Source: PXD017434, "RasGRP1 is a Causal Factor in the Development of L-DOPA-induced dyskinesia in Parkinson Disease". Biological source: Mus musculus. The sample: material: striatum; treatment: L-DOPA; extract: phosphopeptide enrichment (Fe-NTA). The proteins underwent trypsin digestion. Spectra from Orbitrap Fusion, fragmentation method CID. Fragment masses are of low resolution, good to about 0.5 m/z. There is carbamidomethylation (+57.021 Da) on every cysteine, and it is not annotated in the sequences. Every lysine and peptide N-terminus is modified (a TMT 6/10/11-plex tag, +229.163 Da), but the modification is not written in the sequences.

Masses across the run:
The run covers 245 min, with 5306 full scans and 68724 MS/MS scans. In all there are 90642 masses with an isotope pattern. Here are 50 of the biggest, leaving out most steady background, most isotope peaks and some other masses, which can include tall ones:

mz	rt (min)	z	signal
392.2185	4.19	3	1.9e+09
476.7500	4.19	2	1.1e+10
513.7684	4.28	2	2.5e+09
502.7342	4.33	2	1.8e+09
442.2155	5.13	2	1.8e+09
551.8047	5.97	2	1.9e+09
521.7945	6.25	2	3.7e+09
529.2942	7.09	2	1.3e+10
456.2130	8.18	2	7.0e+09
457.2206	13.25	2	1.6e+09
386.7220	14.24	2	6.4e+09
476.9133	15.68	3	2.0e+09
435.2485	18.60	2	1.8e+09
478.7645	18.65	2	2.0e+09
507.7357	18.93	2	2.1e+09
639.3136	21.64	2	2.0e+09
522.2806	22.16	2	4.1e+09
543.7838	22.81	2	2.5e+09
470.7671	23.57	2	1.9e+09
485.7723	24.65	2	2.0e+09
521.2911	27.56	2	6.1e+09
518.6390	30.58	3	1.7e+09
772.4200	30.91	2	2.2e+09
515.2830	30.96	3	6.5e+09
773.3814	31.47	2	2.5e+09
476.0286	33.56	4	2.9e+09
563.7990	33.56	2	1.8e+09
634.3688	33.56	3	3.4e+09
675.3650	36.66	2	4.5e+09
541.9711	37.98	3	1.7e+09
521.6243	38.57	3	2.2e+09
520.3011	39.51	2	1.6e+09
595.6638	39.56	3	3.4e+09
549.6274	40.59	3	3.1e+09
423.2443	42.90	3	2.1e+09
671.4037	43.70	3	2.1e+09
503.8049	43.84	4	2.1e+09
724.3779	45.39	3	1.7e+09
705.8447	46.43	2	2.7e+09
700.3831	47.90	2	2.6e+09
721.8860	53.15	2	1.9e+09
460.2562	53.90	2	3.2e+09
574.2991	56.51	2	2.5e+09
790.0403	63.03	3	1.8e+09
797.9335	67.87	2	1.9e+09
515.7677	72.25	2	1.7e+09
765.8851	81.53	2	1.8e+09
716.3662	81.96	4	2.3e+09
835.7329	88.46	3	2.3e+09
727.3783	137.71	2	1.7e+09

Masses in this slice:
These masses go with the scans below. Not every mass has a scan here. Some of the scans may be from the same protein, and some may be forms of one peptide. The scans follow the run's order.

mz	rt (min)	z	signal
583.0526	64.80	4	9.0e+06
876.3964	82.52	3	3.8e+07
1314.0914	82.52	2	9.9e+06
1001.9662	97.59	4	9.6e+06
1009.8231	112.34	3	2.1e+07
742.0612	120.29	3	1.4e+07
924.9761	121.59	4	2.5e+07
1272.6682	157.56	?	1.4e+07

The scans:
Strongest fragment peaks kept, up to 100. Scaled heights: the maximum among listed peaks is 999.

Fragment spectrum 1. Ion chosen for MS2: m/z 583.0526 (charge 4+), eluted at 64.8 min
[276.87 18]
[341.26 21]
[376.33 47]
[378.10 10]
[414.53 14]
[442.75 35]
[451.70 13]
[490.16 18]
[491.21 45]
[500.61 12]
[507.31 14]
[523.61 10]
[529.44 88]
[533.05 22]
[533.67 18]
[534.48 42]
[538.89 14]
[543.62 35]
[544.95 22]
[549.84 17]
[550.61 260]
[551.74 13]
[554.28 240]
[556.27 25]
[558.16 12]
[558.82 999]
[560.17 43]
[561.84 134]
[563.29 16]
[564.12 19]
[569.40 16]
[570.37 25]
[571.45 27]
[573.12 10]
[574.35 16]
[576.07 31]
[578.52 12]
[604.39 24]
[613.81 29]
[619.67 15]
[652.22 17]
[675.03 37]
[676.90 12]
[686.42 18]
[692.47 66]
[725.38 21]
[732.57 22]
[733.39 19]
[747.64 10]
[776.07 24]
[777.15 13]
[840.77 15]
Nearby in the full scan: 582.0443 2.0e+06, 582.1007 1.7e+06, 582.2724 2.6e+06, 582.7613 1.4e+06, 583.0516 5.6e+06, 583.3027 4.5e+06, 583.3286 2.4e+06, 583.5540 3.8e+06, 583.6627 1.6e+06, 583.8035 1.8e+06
First choice: RPS(ph)ESDKEEELDK, probability 70% / RPSES(ph)DKEEELDK, probability 25%
These differ only in where the modification sits.
Assignments for the first candidate: 376.33 is y1 | 604.39 is y3 | 675.03 is y7++ | 732.57 is y8++ | 776.07 is y9++ | 341.26 is b4-H3PO4++ | 558.82 is p-H3PO4++++

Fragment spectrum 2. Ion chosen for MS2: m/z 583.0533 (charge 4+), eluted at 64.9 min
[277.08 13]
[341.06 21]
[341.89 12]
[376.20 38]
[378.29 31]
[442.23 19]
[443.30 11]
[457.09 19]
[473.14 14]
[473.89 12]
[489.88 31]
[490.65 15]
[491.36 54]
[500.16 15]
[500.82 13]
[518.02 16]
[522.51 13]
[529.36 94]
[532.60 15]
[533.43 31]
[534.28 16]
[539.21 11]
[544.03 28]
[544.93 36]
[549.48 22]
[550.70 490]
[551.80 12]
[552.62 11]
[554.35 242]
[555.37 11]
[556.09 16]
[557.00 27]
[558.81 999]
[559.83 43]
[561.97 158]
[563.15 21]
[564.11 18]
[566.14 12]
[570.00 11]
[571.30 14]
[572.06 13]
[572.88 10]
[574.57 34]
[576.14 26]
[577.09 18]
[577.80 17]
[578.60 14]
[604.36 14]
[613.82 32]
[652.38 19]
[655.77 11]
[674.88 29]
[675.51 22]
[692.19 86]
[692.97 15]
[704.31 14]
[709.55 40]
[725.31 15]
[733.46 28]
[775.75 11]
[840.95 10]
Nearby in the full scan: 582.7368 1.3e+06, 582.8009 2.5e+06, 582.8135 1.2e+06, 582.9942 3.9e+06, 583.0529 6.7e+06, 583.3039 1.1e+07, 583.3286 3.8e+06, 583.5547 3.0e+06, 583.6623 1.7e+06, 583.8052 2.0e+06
First choice: RPS(ph)ESDKEEELDK, probability 70% / RPSES(ph)DKEEELDK, probability 25%
These differ only in where the modification sits.
Assignments for the first candidate: 376.20 is y1 | 733.46 is y4 | 674.88 is y7++ | 558.81 is p-H3PO4++++

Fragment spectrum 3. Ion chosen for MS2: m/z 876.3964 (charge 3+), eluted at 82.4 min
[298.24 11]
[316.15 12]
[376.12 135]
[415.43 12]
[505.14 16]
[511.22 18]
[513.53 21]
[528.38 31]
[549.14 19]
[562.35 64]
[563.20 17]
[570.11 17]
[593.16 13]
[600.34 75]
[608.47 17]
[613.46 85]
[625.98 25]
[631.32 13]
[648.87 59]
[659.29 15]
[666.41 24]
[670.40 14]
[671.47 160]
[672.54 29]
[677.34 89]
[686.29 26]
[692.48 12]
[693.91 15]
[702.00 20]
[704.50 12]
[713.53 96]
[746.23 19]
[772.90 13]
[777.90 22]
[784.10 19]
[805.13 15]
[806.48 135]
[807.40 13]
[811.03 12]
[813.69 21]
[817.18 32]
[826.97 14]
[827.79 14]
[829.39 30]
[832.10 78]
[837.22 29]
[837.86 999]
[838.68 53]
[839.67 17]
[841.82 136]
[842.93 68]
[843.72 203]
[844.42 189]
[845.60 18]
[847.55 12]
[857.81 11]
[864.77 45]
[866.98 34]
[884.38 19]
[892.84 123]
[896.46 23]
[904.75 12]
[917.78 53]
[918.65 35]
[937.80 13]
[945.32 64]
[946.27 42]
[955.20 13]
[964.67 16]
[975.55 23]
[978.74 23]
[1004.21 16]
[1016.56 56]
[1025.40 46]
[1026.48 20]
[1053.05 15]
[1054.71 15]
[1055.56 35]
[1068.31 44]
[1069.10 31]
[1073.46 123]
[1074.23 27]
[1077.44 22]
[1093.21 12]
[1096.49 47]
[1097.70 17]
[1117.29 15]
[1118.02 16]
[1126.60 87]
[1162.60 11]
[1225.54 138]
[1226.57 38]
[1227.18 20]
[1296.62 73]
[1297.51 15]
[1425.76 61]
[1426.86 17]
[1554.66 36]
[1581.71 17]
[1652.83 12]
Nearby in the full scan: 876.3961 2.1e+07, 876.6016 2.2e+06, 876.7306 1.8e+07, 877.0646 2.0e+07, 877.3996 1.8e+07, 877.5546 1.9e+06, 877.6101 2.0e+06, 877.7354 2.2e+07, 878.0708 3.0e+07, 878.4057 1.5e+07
First choice: GPSEAPQEAEAEEGATS(ph)DGEK, probability 95%
Assignments: 376.12 is y1 | 562.35 is y3 | 677.34 is y4 | 844.42 is y5 | 945.32 is y6 | 1016.56 is y7 | 1073.46 is y8 | 666.41 is y10++ | 702.00 is y11++ | 600.34 is b4 | 671.47 is b5 | 896.46 is b7 | 1025.40 is b8 | 1096.49 is b9 | 1225.54 is b10 | 613.46 is b10++ | 1296.62 is b11 | 648.87 is b11++ | 1425.76 is b12 | 713.53 is b12++ | 1554.66 is b13 | 777.90 is b13++ | 806.48 is b14++ | 841.82 is b15++ | 892.84 is b16++ | 1126.60 is b20++ | 975.55 is y8-H3PO4 | 1055.56 is y8-H2O | 1077.44 is b20-H3PO4++ | 843.72 is p-H3PO4+++ | 563.20 is y3 isotope | 672.54 is b5 isotope | 845.60 is y5 isotope | 946.27 is y6 isotope | 1026.48 is b8 isotope | 1226.57 is b10 isotope | 1297.51 is b11 isotope | 1426.86 is b12 isotope

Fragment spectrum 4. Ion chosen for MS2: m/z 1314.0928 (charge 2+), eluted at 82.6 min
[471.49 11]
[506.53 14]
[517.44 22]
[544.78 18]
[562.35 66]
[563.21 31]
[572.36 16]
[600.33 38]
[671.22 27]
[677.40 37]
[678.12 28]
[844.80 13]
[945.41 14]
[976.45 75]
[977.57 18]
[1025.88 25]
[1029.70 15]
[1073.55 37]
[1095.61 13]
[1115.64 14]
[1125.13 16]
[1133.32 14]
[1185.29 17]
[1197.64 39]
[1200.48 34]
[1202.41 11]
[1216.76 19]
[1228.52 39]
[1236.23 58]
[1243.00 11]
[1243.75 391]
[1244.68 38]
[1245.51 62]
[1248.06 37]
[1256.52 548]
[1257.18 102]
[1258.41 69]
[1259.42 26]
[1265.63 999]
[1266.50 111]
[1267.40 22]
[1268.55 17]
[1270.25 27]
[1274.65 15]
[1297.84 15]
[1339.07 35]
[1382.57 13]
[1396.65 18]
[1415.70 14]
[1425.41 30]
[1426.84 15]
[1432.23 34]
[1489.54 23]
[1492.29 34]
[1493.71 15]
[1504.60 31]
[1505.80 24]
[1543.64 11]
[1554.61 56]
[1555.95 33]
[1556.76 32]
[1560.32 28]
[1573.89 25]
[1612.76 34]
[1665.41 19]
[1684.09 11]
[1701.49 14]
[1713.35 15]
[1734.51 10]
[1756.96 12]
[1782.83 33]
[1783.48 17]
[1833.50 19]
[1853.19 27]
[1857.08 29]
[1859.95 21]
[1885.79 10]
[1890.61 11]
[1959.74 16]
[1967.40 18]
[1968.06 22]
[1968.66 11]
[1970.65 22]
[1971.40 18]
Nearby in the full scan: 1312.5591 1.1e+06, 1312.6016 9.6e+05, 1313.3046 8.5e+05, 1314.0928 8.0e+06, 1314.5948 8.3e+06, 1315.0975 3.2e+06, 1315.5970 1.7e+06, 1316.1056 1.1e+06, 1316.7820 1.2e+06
Same neutral mass as scan 3, in a different charge state and at about the same time. Shared peaks include scan 3's b4, b13, y3, y4 and y6.
First choice: GPSEAPQEAEAEEGATS(ph)DGEK, probability 80% / GPSEAPQEAEAEEGAT(ph)SDGEK, probability 10%
These differ only in where the modification sits.
Assignments for the first candidate: 562.35 is y3 | 677.40 is y4 | 945.41 is y6 | 600.33 is b4 | 1554.61 is b13 | 1504.60 is y13-H3PO4 | 1968.06 is b18-H3PO4 | 1197.64 is a10 | 563.21 is y3 isotope | 1505.80 is y13-H3PO4 isotope

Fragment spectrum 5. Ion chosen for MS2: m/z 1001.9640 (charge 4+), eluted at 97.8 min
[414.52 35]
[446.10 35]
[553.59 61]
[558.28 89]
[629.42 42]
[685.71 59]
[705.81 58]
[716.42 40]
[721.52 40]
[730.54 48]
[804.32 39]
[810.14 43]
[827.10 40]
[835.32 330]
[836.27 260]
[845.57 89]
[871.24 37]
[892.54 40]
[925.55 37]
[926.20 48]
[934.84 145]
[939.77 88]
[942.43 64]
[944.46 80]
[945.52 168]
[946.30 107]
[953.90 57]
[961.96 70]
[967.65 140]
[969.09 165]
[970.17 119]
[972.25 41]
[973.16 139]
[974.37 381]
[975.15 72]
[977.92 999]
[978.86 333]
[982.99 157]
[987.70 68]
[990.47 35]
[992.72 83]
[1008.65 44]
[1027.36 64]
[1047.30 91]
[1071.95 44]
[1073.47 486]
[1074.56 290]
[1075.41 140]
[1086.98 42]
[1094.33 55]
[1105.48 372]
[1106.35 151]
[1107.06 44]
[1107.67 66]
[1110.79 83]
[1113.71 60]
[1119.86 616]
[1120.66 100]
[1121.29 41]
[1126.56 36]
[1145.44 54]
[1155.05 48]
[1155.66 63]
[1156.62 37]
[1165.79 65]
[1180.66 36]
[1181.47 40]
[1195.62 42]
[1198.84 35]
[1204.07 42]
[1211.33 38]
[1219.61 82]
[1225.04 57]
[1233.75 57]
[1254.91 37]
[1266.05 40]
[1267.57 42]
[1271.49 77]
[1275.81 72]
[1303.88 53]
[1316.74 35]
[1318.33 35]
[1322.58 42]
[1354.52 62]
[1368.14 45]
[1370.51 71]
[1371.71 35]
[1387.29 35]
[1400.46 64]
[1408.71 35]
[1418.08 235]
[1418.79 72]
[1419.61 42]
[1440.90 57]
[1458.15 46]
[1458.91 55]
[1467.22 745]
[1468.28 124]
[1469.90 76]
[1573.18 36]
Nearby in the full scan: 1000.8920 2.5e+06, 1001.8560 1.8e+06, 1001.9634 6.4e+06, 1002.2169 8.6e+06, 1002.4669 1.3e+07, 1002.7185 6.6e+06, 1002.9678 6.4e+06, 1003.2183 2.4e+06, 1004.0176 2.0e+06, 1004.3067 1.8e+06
First choice: AGAEASEEVPQTSLSSARPGT(ph)PSDHQPQEATQFER, probability 50% / AGAEASEEVPQTSLS(ph)SARPGTPSDHQPQEATQFER, probability 15% / AGAEASEEVPQTS(ph)LSSARPGTPSDHQPQEATQFER, probability 15% / AGAEASEEVPQTSLSS(ph)ARPGTPSDHQPQEATQFER, probability 10%
These differ only in where the modification sits.
Assignments for the first candidate: 1105.48 is y9 | 1370.51 is y11 | 835.32 is y14++ | 1418.08 is y25++ | 558.28 is b4 | 629.42 is b5 | 716.42 is b6 | 845.57 is b7 | 974.37 is b8 | 1073.47 is b9 | 967.65 is b26+++ | 953.90 is y17-H3PO4++ | 1119.86 is b21-H3PO4++ | 934.84 is b26-H3PO4+++ | 977.92 is p-H3PO4++++ | 1074.56 is b9 isotope | 1106.35 is y9 isotope | 1371.71 is y11 isotope

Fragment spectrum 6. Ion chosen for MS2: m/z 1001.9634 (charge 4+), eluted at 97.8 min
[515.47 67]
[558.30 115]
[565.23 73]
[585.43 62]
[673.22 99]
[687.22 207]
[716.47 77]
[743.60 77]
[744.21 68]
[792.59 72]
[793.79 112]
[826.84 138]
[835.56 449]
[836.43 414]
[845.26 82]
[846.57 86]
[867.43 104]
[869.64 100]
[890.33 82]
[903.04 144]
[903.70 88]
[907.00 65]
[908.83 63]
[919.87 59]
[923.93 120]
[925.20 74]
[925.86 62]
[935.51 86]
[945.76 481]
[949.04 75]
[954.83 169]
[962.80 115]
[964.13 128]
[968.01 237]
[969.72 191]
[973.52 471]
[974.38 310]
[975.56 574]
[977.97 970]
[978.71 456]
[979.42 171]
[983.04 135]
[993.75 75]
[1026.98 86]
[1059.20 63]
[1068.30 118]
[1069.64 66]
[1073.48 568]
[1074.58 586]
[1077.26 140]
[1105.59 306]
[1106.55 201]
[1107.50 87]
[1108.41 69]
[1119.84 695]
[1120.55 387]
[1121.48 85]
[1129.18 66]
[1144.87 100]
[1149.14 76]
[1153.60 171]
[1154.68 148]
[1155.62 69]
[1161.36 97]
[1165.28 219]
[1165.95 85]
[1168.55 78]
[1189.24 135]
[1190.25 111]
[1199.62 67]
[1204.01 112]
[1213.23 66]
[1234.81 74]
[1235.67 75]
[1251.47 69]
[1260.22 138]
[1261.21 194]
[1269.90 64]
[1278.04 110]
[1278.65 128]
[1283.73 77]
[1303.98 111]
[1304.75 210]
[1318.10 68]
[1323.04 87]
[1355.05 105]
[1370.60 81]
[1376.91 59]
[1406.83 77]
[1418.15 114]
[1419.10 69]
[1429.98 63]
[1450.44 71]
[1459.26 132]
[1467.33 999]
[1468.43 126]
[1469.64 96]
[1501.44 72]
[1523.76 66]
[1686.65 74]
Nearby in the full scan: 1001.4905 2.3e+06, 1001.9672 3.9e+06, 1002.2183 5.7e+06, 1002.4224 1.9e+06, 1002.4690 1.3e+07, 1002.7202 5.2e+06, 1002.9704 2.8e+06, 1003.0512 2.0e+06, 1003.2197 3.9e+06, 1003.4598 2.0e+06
First choice: AGAEASEEVPQTSLSSARPGT(ph)PSDHQPQEATQFER, probability 40% / AGAEASEEVPQTSLS(ph)SARPGTPSDHQPQEATQFER, probability 25% / AGAEASEEVPQTSLSS(ph)ARPGTPSDHQPQEATQFER, probability 20% / other, probability 15%
These differ only in where the modification sits.
Assignments for the first candidate: 1105.59 is y9 | 1370.60 is y11 | 835.56 is y14++ | 925.86 is y15++ | 1204.01 is y21++ | 1260.22 is y22++ | 1303.98 is y23++ | 869.64 is y23+++ | 1418.15 is y25++ | 1235.67 is y34+++ | 558.30 is b4 | 716.47 is b6 | 845.26 is b7 | 1073.48 is b9 | 1686.65 is b15 | 1318.10 is b24++ | 1119.84 is b21-H3PO4++ | 945.76 is y25+++ or y26-H3PO4+++ | 1106.55 is y9 isotope

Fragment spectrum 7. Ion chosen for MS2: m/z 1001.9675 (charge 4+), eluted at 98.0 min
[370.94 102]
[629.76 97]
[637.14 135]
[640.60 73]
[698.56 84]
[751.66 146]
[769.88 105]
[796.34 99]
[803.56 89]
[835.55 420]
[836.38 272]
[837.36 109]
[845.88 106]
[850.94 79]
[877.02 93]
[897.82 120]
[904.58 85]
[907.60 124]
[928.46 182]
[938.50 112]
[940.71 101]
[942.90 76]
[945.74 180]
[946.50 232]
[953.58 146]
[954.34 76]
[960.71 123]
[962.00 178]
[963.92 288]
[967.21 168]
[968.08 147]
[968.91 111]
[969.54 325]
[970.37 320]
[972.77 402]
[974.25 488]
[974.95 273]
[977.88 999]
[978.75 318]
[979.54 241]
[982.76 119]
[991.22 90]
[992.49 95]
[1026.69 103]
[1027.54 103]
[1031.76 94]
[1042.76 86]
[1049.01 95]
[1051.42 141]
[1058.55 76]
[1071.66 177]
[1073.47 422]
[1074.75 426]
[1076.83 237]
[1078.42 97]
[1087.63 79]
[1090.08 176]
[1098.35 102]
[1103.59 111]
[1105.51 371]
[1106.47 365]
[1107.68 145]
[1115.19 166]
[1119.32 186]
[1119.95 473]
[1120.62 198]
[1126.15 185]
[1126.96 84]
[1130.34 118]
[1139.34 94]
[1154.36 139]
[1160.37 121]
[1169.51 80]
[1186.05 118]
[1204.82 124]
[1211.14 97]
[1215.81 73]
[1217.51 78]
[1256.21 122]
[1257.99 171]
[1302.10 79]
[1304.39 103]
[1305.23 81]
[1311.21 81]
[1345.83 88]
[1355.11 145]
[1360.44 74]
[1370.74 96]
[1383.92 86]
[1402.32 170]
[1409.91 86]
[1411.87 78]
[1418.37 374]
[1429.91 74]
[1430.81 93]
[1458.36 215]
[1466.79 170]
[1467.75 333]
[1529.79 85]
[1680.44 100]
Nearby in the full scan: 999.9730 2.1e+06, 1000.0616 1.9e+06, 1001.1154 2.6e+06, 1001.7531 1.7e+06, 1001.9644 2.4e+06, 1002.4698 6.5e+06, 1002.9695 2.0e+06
First choice: AGAEASEEVPQTSLSSARPGT(ph)PSDHQPQEATQFER, probability 65% / AGAEASEEVPQTSLS(ph)SARPGTPSDHQPQEATQFER, probability 10% / AGAEASEEVPQTSLSSARPGTPS(ph)DHQPQEATQFER, probability 5% / AGAEASEEVPQTSLSS(ph)ARPGTPSDHQPQEATQFER, probability 5%
These differ only in where the modification sits.
Assignments for the first candidate: 1105.51 is y9 | 1370.74 is y11 | 835.55 is y14++ | 1418.37 is y25++ | 1466.79 is y26++ | 974.25 is b8 | 1073.47 is b9 | 1078.42 is b20++ | 1217.51 is b22++ | 1087.63 is y9-H2O | 1119.95 is b21-H3PO4++ | 977.88 is p-H3PO4++++

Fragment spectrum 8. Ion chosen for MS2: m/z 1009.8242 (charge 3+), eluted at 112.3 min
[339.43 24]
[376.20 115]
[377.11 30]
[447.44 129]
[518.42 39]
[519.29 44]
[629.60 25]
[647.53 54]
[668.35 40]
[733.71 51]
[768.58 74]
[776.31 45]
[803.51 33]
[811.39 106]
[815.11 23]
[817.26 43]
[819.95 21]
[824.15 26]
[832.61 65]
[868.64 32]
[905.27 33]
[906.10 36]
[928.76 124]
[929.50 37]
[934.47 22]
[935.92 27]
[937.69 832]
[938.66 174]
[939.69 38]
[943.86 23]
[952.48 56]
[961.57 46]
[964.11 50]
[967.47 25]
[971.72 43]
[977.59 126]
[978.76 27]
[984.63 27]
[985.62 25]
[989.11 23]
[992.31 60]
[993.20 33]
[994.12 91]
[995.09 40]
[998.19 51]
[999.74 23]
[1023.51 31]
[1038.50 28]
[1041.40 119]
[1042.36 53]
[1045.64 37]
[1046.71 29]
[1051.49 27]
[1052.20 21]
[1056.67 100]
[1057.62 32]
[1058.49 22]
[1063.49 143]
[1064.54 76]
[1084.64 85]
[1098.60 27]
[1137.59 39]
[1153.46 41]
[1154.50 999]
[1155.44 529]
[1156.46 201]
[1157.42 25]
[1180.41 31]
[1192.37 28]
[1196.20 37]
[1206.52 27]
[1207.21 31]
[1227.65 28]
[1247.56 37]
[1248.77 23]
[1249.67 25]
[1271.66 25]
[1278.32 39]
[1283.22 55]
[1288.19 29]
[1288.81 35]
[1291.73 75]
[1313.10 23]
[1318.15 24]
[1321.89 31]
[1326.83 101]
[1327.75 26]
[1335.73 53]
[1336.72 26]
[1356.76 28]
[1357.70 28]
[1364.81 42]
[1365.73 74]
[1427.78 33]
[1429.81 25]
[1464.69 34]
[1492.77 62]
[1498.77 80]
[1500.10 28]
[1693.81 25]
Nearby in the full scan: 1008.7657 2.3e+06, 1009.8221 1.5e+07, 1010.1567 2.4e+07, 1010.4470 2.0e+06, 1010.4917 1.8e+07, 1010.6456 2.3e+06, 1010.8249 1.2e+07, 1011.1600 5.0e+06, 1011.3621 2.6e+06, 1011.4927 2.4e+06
First choice: QAQSS(ph)TEIPLQAESGQGTEEEAAK, probability 50% / QAQS(ph)STEIPLQAESGQGTEEEAAK, probability 45%
These differ only in where the modification sits.
Assignments for the first candidate: 376.20 is y1 | 447.44 is y2 | 518.42 is y3 | 776.31 is y5 | 1063.49 is y8 | 1464.69 is y12 | 937.69 is y16++ | 994.12 is y17++ | 811.39 is b5 | 1041.40 is b7 | 1154.50 is b8 | 1492.77 is b11 | 1056.67 is b8-H3PO4 | 1206.52 is b21-H3PO4++ | 928.76 is y16-H2O++ or y16-NH3++ | 1326.83 is b23++ or y23-H2O++ | 977.59 is p-H3PO4+++ | 377.11 is y1 isotope | 1042.36 is b7 isotope | 1057.62 is b8-H3PO4 isotope | 1064.54 is y8 isotope | 1155.44 is b8 isotope

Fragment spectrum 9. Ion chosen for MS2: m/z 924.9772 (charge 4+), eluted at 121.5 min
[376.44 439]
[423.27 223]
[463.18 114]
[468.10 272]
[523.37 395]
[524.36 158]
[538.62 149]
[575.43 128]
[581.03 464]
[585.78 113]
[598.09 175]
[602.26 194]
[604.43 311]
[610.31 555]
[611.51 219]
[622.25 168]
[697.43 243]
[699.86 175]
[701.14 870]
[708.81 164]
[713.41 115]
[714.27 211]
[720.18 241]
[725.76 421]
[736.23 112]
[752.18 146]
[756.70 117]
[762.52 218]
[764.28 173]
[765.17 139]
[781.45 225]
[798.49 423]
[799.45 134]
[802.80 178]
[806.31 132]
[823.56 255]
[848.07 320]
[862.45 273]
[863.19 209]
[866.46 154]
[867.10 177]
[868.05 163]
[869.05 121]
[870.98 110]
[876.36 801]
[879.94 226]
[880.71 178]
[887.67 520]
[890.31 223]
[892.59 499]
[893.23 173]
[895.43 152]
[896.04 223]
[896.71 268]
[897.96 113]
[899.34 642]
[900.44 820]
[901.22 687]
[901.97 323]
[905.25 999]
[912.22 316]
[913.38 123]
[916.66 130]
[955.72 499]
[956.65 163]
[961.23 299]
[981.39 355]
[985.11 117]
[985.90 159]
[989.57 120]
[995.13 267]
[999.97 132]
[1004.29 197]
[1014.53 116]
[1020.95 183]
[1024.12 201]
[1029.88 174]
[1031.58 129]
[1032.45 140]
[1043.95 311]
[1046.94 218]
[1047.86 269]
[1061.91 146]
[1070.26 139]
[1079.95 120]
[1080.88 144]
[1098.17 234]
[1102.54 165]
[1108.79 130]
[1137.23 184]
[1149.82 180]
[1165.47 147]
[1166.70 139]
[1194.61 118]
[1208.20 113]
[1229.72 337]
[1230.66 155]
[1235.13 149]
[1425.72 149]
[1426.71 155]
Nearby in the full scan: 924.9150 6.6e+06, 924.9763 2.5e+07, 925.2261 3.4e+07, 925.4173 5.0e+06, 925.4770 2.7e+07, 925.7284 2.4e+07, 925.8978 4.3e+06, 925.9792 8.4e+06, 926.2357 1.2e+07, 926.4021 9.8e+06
First choice: EKEPTKPLES(ph)PTS(ph)PVSNETTSSFK, probability 70% / EKEPTKPLES(ph)PTSPVS(ph)NETTSSFK, probability 10% / EKEPTKPLES(ph)PT(ph)SPVSNETTSSFK, probability 10%
These differ only in where the modification sits.
Assignments for the first candidate: 376.44 is y1 | 523.37 is y2 | 610.31 is y3 | 697.43 is y4 | 798.49 is y5 | 899.34 is y6 | 1229.72 is y9 | 1425.72 is y11 | 896.04 is y14++ | 1043.95 is y16++ | 1426.71 is y21++ | 423.27 is b3++ | 701.14 is b6++ | 806.31 is b8++ | 781.45 is y5-NH3 | 905.25 is b10-H3PO4++ | 1004.29 is b12-H3PO4++ | 725.76 is b13-H3PO4+++ | 900.44 is p-H3PO4++++ | 524.36 is y2 isotope | 611.51 is y3 isotope | 799.45 is y5 isotope | 1230.66 is y9 isotope

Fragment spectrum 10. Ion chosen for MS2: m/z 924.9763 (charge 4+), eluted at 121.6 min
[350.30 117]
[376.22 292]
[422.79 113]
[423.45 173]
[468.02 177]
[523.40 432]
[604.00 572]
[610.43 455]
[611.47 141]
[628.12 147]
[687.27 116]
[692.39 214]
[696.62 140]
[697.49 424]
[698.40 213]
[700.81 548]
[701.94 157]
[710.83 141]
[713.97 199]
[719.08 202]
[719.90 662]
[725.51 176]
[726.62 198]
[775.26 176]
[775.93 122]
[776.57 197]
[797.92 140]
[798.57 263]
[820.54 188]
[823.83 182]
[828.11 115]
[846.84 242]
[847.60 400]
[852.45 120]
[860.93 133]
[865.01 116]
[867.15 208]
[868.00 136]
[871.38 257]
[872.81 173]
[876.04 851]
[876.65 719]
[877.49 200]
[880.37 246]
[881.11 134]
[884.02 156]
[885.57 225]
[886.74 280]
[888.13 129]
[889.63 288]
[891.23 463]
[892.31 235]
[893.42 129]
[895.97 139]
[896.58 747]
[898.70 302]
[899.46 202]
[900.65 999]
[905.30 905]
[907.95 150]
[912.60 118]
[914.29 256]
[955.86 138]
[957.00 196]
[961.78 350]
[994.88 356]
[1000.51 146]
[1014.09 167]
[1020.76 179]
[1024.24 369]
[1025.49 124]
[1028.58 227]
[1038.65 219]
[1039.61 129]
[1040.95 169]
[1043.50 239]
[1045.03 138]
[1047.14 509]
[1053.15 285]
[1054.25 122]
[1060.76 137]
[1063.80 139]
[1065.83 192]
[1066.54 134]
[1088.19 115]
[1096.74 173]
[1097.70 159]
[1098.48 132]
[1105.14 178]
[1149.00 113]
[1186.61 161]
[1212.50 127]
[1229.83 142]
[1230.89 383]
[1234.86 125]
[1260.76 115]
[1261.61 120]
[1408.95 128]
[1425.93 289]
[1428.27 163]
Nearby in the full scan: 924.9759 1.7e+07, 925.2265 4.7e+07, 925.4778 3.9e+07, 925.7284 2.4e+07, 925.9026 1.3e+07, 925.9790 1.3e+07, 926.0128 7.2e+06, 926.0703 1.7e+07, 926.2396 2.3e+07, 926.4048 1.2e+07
First choice: EKEPTKPLES(ph)PTS(ph)PVSNETTSSFK, probability 70% / EKEPTKPLES(ph)PTSPVS(ph)NETTSSFK, probability 15% / other, probability 15%
These differ only in where the modification sits.
Assignments for the first candidate: 523.40 is y2 | 610.43 is y3 | 697.49 is y4 | 1028.58 is y7 | 1425.93 is y11 | 847.60 is y13++ | 895.97 is y14++ | 1149.00 is y18++ | 423.45 is b3++ | 1053.15 is b12++ | 1234.86 is b15++ | 905.30 is b10-H3PO4++ | 798.57 is y5 or y13-H3PO4++ | 900.65 is p-H3PO4++++ | 611.47 is y3 isotope | 698.40 is y4 isotope

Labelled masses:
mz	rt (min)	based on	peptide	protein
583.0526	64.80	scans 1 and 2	RPS(ph)ESDKEEELDK (site uncertain)	Akap12
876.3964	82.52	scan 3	GPSEAPQEAEAEEGATS(ph)DGEK	Akap12
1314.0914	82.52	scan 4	GPSEAPQEAEAEEGATS(ph)DGEK (site uncertain)	Akap12
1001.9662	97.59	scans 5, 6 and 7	AGAEASEEVPQTSLSSARPGT(ph)PSDHQPQEATQFER (site uncertain)	Gigyf2
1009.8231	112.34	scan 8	QAQSS(ph)TEIPLQAESGQGTEEEAAK (site uncertain)	Akap12
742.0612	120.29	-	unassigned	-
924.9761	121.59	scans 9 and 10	EKEPTKPLES(ph)PTS(ph)PVSNETTSSFK (site uncertain)	Akap12
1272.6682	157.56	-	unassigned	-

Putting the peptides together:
- Scans 1, 2, 3, 4, 8, 9 and 10: 4 peptides of A-kinase anchor protein 12 (Akap12, Q9WTQ5). These scans cover residues 231-254, 261-284, 568-588 and 611-623 of its 1684 residues.